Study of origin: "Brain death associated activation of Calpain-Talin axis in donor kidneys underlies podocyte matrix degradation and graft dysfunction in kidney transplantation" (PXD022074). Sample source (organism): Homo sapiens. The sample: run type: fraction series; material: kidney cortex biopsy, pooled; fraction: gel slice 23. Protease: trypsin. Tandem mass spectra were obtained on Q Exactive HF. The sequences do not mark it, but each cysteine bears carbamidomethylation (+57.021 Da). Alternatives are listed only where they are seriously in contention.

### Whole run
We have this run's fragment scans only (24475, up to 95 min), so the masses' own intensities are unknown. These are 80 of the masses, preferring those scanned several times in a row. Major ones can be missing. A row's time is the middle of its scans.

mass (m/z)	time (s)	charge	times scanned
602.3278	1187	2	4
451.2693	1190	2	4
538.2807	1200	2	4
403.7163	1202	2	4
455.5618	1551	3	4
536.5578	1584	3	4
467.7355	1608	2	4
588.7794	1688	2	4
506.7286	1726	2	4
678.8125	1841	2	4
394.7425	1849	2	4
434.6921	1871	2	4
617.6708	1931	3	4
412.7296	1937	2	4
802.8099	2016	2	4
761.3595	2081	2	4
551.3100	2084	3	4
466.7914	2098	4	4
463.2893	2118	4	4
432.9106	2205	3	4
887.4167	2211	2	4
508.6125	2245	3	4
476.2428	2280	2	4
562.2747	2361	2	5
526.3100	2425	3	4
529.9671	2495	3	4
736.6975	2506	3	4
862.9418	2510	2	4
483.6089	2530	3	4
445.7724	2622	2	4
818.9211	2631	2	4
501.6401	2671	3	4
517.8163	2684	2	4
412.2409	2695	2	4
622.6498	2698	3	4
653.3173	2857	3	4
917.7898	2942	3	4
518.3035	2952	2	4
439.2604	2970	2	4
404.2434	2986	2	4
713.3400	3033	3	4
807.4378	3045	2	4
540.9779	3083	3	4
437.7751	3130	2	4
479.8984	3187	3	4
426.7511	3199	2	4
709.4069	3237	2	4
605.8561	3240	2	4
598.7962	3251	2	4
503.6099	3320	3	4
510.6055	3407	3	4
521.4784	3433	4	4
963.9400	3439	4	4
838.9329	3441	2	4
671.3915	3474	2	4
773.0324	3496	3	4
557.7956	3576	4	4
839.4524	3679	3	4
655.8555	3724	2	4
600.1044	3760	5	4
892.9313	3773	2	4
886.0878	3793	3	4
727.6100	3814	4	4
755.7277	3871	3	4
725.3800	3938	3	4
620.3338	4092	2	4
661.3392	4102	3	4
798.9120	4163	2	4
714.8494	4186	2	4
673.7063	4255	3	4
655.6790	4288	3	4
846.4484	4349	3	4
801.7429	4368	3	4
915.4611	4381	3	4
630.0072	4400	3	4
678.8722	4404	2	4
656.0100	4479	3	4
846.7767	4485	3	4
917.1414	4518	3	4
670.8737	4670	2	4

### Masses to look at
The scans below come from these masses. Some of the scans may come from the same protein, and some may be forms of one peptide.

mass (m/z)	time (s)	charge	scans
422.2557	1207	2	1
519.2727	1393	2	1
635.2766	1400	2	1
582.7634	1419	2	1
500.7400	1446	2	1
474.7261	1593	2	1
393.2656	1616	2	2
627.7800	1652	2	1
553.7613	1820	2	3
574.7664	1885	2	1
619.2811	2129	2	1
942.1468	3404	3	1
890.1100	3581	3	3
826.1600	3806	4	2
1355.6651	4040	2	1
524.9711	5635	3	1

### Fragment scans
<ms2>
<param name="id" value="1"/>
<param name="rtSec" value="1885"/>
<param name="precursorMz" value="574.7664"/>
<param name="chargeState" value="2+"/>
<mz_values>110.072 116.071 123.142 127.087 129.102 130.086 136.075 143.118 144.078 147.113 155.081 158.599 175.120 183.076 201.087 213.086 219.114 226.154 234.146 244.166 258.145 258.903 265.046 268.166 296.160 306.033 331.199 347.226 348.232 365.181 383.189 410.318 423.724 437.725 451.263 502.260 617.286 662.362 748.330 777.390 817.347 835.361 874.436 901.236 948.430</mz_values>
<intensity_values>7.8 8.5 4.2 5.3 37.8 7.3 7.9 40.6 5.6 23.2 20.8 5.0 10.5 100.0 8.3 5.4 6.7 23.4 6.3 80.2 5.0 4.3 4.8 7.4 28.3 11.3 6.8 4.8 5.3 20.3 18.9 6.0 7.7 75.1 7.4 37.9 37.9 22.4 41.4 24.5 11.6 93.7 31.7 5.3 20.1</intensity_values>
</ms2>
Labelled peaks:
- a1, 116.071
- y1-H2O, 129.102
- y1-NH3, 130.086
- y1, 147.113
- b2-H2O, 183.076
- b2, 201.087
- y2-H2O, 226.154
- y2, 244.166
- int(GLS), 258.145
- b3-H2O, 296.160
- y3, 331.199
- b4-H2O, 383.189
- y6, 502.260
- y7, 617.286
- y8, 748.330
- y9-H2O, 817.347
- y9, 835.361
Peptide call: [Acetyl]-TGLSMDGGGSPK, probability 0.99
Source protein: Sodium/potassium-transporting ATPase subunit gamma (FXYD2, P54710)

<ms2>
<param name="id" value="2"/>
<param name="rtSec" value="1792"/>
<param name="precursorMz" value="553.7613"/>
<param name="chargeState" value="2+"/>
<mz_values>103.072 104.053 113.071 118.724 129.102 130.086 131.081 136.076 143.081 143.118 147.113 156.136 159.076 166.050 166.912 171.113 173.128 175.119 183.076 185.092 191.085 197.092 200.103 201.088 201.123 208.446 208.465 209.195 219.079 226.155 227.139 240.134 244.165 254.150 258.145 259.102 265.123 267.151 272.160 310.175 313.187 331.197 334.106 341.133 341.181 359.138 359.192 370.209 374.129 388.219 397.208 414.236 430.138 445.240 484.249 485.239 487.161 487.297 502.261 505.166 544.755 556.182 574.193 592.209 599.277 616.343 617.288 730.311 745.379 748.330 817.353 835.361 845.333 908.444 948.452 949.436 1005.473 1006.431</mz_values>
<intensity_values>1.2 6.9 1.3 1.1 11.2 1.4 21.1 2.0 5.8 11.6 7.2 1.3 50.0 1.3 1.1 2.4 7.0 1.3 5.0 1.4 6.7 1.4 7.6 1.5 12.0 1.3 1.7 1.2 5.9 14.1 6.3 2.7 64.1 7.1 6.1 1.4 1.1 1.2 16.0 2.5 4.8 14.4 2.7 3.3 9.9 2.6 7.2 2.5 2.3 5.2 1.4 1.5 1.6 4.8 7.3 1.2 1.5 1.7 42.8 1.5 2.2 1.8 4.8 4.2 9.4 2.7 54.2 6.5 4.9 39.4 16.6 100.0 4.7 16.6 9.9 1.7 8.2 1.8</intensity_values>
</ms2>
Compared with scan 1, the neutral mass is about 42.01 Da lighter. The peaks in common include scan 1's y1, y2, y3, y6, y7, y8 and y9. Shifted by that mass: scan 1's b2 to 159.076.
Labelled peaks:
- imm(M), 104.053
- y1-H2O, 129.102
- y1-NH3, 130.086
- a2, 131.081
- int(GL-CO), 143.118
- y1, 147.113
- b2, 159.076
- int(GL), 171.113
- int(LS-CO), 173.128
- int(SP), 185.092
- int(SM-CO), 191.085
- int(LS), 201.123
- int(SM), 219.079
- y2-H2O, 226.155
- y2-NH3, 227.139
- int(GLS-H2O), 240.134
- y2, 244.165
- b3-H2O, 254.150
- int(GLS), 258.145
- int(GGGS), 259.102
- b3, 272.160
- y3-H2O, 313.187
- y3, 331.197
- int(SMD), 334.106
- b4-H2O, 341.181
- b4, 359.192
- y4-H2O, 370.209
- y4, 388.219
- y5, 445.240
- y6-H2O, 484.249
- y6-NH3, 485.239
- y6, 502.261
- precursor-H2O++, 544.755
- y7-H2O, 599.277
- y7, 617.288
- y8, 748.330
- y9-H2O, 817.353
- y9, 835.361
- y10, 948.452
- y11, 1005.473
Peptide call: TGLSMDGGGSPK, probability 0.99
Source protein: Sodium/potassium-transporting ATPase subunit gamma (FXYD2, P54710)

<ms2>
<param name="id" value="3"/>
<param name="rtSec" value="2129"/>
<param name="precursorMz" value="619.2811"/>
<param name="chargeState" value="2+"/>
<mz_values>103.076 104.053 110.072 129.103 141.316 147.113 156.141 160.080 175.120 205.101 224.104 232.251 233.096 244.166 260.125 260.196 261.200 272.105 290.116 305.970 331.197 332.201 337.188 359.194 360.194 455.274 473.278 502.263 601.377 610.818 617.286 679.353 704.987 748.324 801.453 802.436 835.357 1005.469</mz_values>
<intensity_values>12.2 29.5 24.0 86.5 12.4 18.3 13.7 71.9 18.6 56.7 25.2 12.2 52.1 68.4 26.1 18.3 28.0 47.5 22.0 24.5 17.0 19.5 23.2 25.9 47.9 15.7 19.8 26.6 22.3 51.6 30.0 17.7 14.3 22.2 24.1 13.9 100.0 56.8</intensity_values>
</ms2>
Compared with scan 2, this peptide measures about 131.04 Da heavier. Recurring here: scan 2's y1, y2, y3, y6, y7, y8, y9 and y11. Shifted by that mass: that scan's b2 to 290.116 (b3 here).
Labelled peaks:
- imm(M), 104.053
- y1-H2O, 129.103
- y1, 147.113
- a2, 205.101
- b2, 233.096
- y2, 244.166
- b3-H2O, 272.105
- b3, 290.116
- y3, 331.197
- int(TGLS), 359.194
- y6, 502.263
- y7, 617.286
- y8, 748.324
- y9, 835.357
- y11, 1005.469
Peptide call: MTGLSMDGGGSPK, probability 0.99
Source protein: Sodium/potassium-transporting ATPase subunit gamma (FXYD2, P54710)

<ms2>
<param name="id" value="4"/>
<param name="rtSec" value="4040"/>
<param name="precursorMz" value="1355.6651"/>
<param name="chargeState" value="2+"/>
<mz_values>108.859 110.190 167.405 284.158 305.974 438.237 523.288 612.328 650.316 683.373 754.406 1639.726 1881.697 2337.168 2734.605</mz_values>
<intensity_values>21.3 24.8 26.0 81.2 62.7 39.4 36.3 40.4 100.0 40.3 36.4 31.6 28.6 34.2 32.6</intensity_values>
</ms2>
Labelled peaks:
- b3, 284.158
- y4, 438.237
- b6-H2O, 523.288
- b7, 612.328
- y6, 650.316
- b8, 683.373
- b9, 754.406
- y16, 1639.726
Peptide call: [Acetyl]-LGALSGAAALGFASYGAHGAQFPDAYGK, probability 0.40
Source protein: Transmembrane protein 256 (TMEM256, Q8N2U0), if the peptide is right

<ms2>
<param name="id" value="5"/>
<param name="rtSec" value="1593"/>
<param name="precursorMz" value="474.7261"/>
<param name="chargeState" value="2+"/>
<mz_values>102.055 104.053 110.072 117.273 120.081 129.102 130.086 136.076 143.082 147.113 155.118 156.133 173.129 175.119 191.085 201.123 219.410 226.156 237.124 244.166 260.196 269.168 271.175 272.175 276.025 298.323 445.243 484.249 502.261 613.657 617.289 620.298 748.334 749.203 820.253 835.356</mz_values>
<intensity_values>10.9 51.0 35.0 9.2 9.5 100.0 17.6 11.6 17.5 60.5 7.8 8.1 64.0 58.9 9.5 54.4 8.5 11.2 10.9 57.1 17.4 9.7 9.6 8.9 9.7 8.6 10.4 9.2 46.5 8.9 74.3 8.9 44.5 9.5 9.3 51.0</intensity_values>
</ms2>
Against scan 2, this peptide measures about 158.07 Da lighter. The peaks in common include that scan's y1, y2, y5, y6, y7, y8 and y9. Shifted by that mass: scan 2's b4 to 201.123 (b2 here).
Labelled peaks:
- imm(M), 104.053
- y1-H2O, 129.102
- y1-NH3, 130.086
- y1, 147.113
- a2, 173.129
- b2, 201.123
- y2-H2O, 226.156
- y2, 244.166
- y5, 445.243
- y6-H2O, 484.249
- y6, 502.261
- y7, 617.289
- y8, 748.334
- y9, 835.356
Peptide call: LSMDGGGSPK, probability 0.99
Source protein: Sodium/potassium-transporting ATPase subunit gamma (FXYD2, P54710)

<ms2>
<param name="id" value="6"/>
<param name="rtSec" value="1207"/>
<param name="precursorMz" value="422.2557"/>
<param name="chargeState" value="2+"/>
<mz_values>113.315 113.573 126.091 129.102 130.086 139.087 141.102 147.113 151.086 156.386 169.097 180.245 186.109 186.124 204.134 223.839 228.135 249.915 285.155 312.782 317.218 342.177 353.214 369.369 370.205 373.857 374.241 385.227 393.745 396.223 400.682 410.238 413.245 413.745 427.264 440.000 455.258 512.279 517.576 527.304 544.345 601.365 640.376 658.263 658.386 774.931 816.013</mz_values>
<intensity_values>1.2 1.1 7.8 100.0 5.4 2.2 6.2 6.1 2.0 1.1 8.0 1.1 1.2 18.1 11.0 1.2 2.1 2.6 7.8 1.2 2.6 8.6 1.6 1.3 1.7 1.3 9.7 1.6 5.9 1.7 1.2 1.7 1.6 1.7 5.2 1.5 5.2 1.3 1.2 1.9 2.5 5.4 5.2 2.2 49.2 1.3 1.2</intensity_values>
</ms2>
Labelled peaks:
- y1-H2O, 129.102
- y1-NH3, 130.086
- y1, 147.113
- y2-H2O, 186.124
- y2, 204.134
- b4-NH3++, 228.135
- precursor-H2O++, 413.245
- precursor-NH3++, 413.745
- b4-NH3, 455.258
- y6, 601.365
- b6, 640.376
Peptide call: KNTKAPGK, probability 0.60; DRLAALGK, probability 0.15
Different peptides fit this precursor.
Source protein: Phosphatase and actin regulator 2 (PHACTR2, O75167), if the peptide is right

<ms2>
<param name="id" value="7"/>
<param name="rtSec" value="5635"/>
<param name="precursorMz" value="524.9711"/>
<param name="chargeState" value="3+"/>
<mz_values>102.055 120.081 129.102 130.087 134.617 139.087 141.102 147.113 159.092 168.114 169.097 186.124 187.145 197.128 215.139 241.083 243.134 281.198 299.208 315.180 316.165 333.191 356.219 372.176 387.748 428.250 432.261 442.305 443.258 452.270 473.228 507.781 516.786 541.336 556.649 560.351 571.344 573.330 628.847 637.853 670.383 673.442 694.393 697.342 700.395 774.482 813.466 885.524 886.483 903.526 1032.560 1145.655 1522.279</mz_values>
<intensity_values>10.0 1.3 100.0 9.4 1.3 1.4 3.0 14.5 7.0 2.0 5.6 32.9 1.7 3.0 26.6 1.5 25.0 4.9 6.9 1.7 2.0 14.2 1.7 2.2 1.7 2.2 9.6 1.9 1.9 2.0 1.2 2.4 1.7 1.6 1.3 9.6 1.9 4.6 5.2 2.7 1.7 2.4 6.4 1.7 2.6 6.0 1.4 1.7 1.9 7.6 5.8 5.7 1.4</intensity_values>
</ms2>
Labelled peaks:
- imm(E), 102.055
- y1-H2O, 129.102
- y1-NH3, 130.087
- b3-H2O++, 141.102
- y1, 147.113
- imm(W), 159.092
- b2-H2O, 168.114
- b2-NH3, 169.097
- b2, 186.124
- int(TI-CO), 187.145
- int(TI-H2O), 197.128
- int(TI), 215.139
- int(IE), 243.134
- b3-H2O, 281.198
- b3, 299.208
- y2-H2O, 315.180
- y2-NH3, 316.165
- y2, 333.191
- int(IEL), 356.219
- int(ELE), 372.176
- y6++, 387.748
- b4, 428.250
- y3, 432.261
- int(TIKV), 442.305
- y7-H2O++, 443.258
- y7++, 452.270
- y8-H2O++, 507.781
- y8++, 516.786
- b5, 541.336
- y4, 560.351
- y9++, 573.330
- y10-H2O++, 628.847
- y10++, 637.853
- b6, 670.383
- y5, 673.442
- y11++, 694.393
- y6, 774.482
- y7-H2O, 885.524
- y7, 903.526
- y8, 1032.560
- y9, 1145.655
Peptide call: GKIELEETIKVWK, probability 0.99
Source protein: NADH dehydrogenase [ubiquinone] 1 alpha subcomplex subunit 6 (NDUFA6, P56556)

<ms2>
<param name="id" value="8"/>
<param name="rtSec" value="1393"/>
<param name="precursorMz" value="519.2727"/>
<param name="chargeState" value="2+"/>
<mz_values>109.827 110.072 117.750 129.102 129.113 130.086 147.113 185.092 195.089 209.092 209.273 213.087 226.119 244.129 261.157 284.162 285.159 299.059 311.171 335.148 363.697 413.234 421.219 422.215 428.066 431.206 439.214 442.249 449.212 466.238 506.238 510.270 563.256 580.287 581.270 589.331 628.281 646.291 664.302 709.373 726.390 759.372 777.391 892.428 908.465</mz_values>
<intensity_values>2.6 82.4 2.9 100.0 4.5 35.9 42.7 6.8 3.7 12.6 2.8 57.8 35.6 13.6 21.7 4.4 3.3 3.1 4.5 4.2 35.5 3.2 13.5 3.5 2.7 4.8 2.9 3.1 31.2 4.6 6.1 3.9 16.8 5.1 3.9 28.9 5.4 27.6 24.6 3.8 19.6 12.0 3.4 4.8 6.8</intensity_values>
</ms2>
Labelled peaks:
- imm(H), 110.072
- y1-H2O, 129.102
- y1-NH3, 130.086
- y1, 147.113
- a2, 185.092
- int(HG), 195.089
- b2, 213.087
- y2-NH3, 244.129
- y2, 261.157
- a3, 284.162
- y7++, 363.697
- y8++, 413.234
- a4, 421.219
- b4-H2O, 431.206
- b4, 449.212
- b5, 506.238
- precursor-H2O++, 510.270
- b6, 563.256
- y6, 589.331
- b7-H2O, 646.291
- b7, 664.302
- y7-NH3, 709.373
- y7, 726.390
- b8-H2O, 759.372
- b8, 777.391
Peptide call: [Delta:H(2)C(2)]-EGVHGGTLNK, probability 0.90
Source protein: a variant or close relative of Profilin-2 (PFN2, P35080)

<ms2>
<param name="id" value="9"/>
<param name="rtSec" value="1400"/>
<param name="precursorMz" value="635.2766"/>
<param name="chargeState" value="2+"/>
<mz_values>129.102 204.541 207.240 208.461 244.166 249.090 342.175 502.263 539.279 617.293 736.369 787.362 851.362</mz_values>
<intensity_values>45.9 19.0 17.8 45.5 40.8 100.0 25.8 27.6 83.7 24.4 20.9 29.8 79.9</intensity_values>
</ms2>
Relative to scan 3, the neutral mass is about 31.99 Da heavier. The peaks in common include that scan's y2, y6 and y7.
Labelled peaks:
- y1-H2O, 129.102
- y2, 244.166
- b2, 249.090
- y6, 502.263
- y7, 617.293
- y9-CH4SO, 787.362
- y9, 851.362
Peptide call: M[Oxidation]TGLSM[Oxidation]DGGGSPK, probability 0.90
Source protein: Sodium/potassium-transporting ATPase subunit gamma (FXYD2, P54710)

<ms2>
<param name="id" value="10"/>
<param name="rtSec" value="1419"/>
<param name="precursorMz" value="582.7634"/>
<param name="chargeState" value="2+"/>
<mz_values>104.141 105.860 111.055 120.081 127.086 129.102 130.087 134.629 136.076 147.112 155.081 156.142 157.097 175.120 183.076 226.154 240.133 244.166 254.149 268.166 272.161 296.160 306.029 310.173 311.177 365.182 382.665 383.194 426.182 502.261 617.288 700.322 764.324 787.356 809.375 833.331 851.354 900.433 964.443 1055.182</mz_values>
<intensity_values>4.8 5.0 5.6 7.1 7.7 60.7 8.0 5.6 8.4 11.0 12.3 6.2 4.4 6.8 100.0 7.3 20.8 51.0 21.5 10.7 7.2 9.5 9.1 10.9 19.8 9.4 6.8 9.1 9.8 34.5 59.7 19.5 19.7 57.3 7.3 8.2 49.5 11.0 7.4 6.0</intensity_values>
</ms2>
Against scan 1, this peptide measures about 15.99 Da heavier. Shared peaks include that scan's y1, y2, y6 and y7. Moved by the same mass: that scan's y8 to 764.324, y9 to 851.354.
Labelled peaks:
- y1-H2O, 129.102
- y1-NH3, 130.087
- y1, 147.112
- b2-H2O, 183.076
- y2-H2O, 226.154
- y2, 244.166
- b3-H2O, 296.160
- y8++, 382.665
- b4-H2O, 383.194
- y9++, 426.182
- y6, 502.261
- y7, 617.288
- y8-CH4SO, 700.322
- y8, 764.324
- y9-CH4SO, 787.356
- y9, 851.354
- y10, 964.443
Peptide call: [Acetyl]-TGLSM[Oxidation]DGGGSPK, probability 0.99
Source protein: Sodium/potassium-transporting ATPase subunit gamma (FXYD2, P54710)

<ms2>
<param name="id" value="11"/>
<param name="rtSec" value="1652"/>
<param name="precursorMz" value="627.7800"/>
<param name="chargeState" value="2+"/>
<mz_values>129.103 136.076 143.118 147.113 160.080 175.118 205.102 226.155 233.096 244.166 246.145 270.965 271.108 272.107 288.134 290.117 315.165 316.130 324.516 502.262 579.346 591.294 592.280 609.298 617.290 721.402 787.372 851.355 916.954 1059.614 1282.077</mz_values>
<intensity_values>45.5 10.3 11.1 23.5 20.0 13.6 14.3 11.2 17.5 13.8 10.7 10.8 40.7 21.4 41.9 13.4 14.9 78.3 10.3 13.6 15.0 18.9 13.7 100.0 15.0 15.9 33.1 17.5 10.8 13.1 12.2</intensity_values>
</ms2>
Labelled peaks:
- y1-H2O, 129.103
- y1, 147.113
- a2, 205.102
- y2-H2O, 226.155
- b2, 233.096
- y2, 244.166
- b3-H2O, 272.107
- b3, 290.117
- y6, 502.262
- y7, 617.290
- y9, 851.355
Peptide call: MTGLSM[Oxidation]DGGGSPK selected as M+1, probability 0.99
Source protein: Sodium/potassium-transporting ATPase subunit gamma (FXYD2, P54710)

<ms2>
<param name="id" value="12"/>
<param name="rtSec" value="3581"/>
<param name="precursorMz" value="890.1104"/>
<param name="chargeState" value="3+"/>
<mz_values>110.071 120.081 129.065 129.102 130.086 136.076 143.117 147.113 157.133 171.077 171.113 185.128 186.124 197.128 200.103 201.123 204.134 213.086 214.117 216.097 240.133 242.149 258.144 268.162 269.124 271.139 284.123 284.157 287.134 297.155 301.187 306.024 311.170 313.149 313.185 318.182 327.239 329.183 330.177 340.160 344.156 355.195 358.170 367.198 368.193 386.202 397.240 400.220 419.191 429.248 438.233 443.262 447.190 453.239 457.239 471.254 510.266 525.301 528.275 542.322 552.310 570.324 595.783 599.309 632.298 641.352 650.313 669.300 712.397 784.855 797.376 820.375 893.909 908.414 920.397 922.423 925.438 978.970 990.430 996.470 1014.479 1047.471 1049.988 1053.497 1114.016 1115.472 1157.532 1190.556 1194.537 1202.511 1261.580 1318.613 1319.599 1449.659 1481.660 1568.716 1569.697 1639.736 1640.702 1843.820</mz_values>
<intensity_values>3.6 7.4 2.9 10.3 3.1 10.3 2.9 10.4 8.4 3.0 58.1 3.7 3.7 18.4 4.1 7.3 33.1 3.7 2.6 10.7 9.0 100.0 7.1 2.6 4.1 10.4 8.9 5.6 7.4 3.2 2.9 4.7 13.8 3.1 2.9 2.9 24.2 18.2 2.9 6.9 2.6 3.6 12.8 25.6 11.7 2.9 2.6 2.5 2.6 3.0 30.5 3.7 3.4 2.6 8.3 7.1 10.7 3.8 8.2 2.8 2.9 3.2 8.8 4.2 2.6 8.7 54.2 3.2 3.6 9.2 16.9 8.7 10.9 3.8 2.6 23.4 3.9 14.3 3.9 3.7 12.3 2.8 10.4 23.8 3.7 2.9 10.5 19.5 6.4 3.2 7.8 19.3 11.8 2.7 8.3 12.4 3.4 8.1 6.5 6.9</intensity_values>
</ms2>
Labelled peaks:
- imm(H), 110.071
- imm(F), 120.081
- int(GA), 129.065
- y1-H2O, 129.102
- y1-NH3, 130.086
- imm(Y), 136.076
- a2, 143.117
- y1, 147.113
- int(AL-CO), 157.133
- b2, 171.113
- int(AL), 185.128
- y2-H2O, 186.124
- int(AQ), 200.103
- int(LS), 201.123
- y2, 204.134
- int(PD), 213.086
- int(AAA), 214.117
- int(SGA), 216.097
- int(LSG-H2O), 240.133
- b3, 242.149
- int(LSG), 258.144
- int(GAAA), 271.139
- int(PDA), 284.123
- int(SGAA), 287.134
- int(AALG), 313.185
- int(LGF), 318.182
- int(GALS), 329.183
- y3, 367.198
- y4, 438.233
- b7-H2O, 552.310
- b7, 570.324
- y11++, 595.783
- y6-H2O, 632.298
- b8, 641.352
- y6, 650.313
- b9, 712.397
- y15++, 784.855
- y7, 797.376
- y16++, 820.375
- y17++, 893.909
- y8-NH3, 908.414
- y18++, 922.423
- y8, 925.438
- y19++, 978.970
- y9, 996.470
- y20++, 1014.479
- y21++, 1049.988
- y10, 1053.497
- y23++, 1114.016
- y24++, 1157.532
- y11, 1190.556
- y12, 1261.580
- y13, 1318.613
- y14, 1481.660
- y15, 1568.716
- y16, 1639.736
- y18, 1843.820
Peptide call: LGALSGAAALGFASYGAHGAQFPDAYGK, probability 0.99
Source protein: Transmembrane protein 256 (TMEM256, Q8N2U0)

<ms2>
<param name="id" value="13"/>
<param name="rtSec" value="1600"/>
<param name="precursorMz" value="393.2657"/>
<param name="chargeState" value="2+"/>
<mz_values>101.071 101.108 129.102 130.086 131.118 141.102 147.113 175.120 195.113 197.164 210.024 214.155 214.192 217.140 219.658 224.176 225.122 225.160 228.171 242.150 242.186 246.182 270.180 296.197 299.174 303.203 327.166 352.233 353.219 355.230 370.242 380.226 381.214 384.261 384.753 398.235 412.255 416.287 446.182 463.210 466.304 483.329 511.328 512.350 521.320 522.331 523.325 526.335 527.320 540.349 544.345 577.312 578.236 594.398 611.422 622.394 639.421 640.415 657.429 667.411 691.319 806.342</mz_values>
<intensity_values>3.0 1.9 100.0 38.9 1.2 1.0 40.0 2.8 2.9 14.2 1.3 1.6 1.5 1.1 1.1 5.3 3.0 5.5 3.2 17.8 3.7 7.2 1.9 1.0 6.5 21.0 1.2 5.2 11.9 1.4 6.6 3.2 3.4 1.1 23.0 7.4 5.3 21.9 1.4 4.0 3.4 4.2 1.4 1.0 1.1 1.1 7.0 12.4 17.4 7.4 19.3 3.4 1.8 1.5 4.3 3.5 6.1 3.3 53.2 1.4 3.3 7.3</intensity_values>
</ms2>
Labelled peaks:
- imm(Q), 101.071
- a1, 101.108
- y1-H2O, 129.102
- y1-NH3, 130.086
- y1, 147.113
- int(LQ-CO), 214.155
- a2, 214.192
- b2-H2O, 224.176
- b2-NH3, 225.160
- y2-H2O, 228.171
- int(LQ), 242.150
- b2, 242.186
- y2, 246.182
- int(IGV), 270.180
- int(QIG), 299.174
- y3, 303.203
- b3-H2O, 352.233
- b3-NH3, 353.219
- b3, 370.242
- precursor-H2O++, 384.261
- precursor-NH3++, 384.753
- int(LQIG), 412.255
- y4, 416.287
- b4-NH3, 466.304
- b4, 483.329
- b5-NH3, 523.325
- y5-NH3, 527.320
- b5, 540.349
- y5, 544.345
- a6, 611.422
- b6-NH3, 622.394
- b6, 639.421
- y6, 657.429
Peptide call: KLQIGVK, probability 0.99
Source protein: Peptidyl-prolyl cis-trans isomerase FKBP2 (FKBP2, P26885)

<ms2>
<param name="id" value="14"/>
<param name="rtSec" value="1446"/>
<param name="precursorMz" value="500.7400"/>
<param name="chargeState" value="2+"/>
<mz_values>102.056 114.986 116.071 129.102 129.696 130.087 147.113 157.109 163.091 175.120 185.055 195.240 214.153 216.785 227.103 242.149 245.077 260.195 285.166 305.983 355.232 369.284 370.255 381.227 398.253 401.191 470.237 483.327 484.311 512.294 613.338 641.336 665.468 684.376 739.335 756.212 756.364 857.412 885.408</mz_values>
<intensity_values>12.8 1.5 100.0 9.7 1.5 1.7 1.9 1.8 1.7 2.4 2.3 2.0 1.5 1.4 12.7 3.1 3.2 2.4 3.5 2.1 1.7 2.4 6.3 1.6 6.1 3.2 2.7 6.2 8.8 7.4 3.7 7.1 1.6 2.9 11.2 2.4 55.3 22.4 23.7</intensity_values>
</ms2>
Labelled peaks:
- imm(E), 102.056
- y1, 116.071
- y2-H2O, 227.103
- int(QI), 242.149
- int(ED), 245.077
- b2, 285.166
- a3, 370.255
- b3-NH3, 381.227
- b3, 398.253
- b4, 512.294
- a5, 613.338
- b5, 641.336
- b6-NH3, 739.335
- b6, 756.364
- a7, 857.412
- b7, 885.408
Peptide call: RQINEDEP, probability 0.99
Source protein: Sodium/potassium-transporting ATPase subunit gamma (FXYD2, P54710)

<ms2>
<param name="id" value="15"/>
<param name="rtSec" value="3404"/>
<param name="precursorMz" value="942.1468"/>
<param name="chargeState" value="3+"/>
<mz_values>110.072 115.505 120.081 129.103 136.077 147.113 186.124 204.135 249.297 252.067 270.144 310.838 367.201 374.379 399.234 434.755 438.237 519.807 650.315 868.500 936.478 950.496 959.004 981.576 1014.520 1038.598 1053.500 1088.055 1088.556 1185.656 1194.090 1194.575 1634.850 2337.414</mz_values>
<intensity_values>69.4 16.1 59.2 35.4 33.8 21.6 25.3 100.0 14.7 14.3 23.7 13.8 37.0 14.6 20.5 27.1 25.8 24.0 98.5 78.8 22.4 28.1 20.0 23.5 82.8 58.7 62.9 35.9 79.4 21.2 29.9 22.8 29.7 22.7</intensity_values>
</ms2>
Against scan 12, this peptide measures about 156.11 Da heavier. The peaks in common include that scan's y1, y2, y3, y4, y6 and y10. Moved by the same mass: that scan's b9 to 868.500 (b10 here).
Labelled peaks:
- imm(H), 110.072
- imm(F), 120.081
- y1-H2O, 129.103
- imm(Y), 136.077
- y1, 147.113
- y2-H2O, 186.124
- y2, 204.135
- y3, 367.201
- b9++, 399.234
- b10++, 434.755
- y4, 438.237
- b12++, 519.807
- y6, 650.315
- b10, 868.500
- precursor-NH3+++, 936.478
- b21++, 950.496
- b11, 981.576
- b22++, 1014.520
- b12, 1038.598
- y10, 1053.500
- b23++, 1088.055
- b23++ isotope, 1088.556
- b13, 1185.656
- b25++, 1194.090
- b18, 1634.850
Peptide call: RLGALSGAAALGFASYGAHGAQFPDAYGK, probability 0.99
Source protein: Transmembrane protein 256 (TMEM256, Q8N2U0)

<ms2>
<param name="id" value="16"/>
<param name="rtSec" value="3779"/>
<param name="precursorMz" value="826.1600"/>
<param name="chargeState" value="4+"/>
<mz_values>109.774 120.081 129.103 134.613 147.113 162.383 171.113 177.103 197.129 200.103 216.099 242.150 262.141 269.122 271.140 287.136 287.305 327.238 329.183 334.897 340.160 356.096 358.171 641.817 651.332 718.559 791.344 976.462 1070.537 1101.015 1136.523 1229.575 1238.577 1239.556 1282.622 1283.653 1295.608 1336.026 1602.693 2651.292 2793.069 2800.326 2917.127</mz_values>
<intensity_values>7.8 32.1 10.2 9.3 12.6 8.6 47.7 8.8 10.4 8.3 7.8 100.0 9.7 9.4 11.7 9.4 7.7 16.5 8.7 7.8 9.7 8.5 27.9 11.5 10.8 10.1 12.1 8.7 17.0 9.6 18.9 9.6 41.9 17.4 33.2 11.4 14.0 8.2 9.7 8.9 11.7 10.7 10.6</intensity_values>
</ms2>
Labelled peaks:
- imm(F), 120.081
- y1-H2O, 129.103
- y1, 147.113
- b2, 171.113
- int(AQ), 200.103
- int(SGA), 216.099
- b3, 242.150
- y2, 262.141
- int(GAAA), 271.140
- int(SGAA), 287.136
- int(GALS), 329.183
- y11++, 641.817
- y5, 651.332
- y9, 1070.537
- y20++, 1101.015
- y21++, 1136.523
- y23-H2O++, 1229.575
- y23++, 1238.577
- y11, 1282.622
Peptide call: LGALSGAAALGFASYGAHGAQFPDAYGKELFDK selected as M+1, probability 0.70; LGALSGAAALGFASYGAHGAQ[Deamidated]FPDAYGKELFDK, probability 0.05
A deamidated peptide is hard to tell from a heavier isotope of the unmodified one.
Source protein: Transmembrane protein 256 (TMEM256, Q8N2U0), if the peptide is right

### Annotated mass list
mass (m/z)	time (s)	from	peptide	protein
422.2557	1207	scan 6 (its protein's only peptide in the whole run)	KNTKAPGK (uncertain)	PHACTR2, if the peptide is right (rests on one peptide)
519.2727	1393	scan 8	[Delta:H(2)C(2)]-EGVHGGTLNK	a variant or close relative of PFN2
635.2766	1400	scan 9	M[Oxidation]TGLSM[Oxidation]DGGGSPK	FXYD2
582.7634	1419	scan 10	[Acetyl]-TGLSM[Oxidation]DGGGSPK	FXYD2
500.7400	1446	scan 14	RQINEDEP	FXYD2
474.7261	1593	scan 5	LSMDGGGSPK	FXYD2
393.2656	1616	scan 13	KLQIGVK	FKBP2
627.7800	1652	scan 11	MTGLSM[Oxidation]DGGGSPK selected as M+1	FXYD2
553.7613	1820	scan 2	TGLSMDGGGSPK	FXYD2
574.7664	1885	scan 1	[Acetyl]-TGLSMDGGGSPK	FXYD2
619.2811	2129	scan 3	MTGLSMDGGGSPK	FXYD2
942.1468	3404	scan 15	RLGALSGAAALGFASYGAHGAQFPDAYGK	TMEM256
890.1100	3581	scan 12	LGALSGAAALGFASYGAHGAQFPDAYGK	TMEM256
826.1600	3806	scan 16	LGALSGAAALGFASYGAHGAQFPDAYGKELFDK selected as M+1 (uncertain)	TMEM256, if the peptide is right
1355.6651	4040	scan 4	[Acetyl]-LGALSGAAALGFASYGAHGAQFPDAYGK (only a guess)	TMEM256, if the peptide is right
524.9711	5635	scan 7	GKIELEETIKVWK	NDUFA6

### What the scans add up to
- Scans 1, 2, 3, 5, 9, 10, 11 and 14: 4 peptides of Sodium/potassium-transporting ATPase subunit gamma (FXYD2, P54710). These scans cover residues 1-13 and 59-66 of its 66 residues.
- Scans 12 and 15: 2 peptides of Transmembrane protein 256 (TMEM256, Q8N2U0). These scans cover residues 10-38 of its 113 residues. Scans 4 and 16 may belong here too.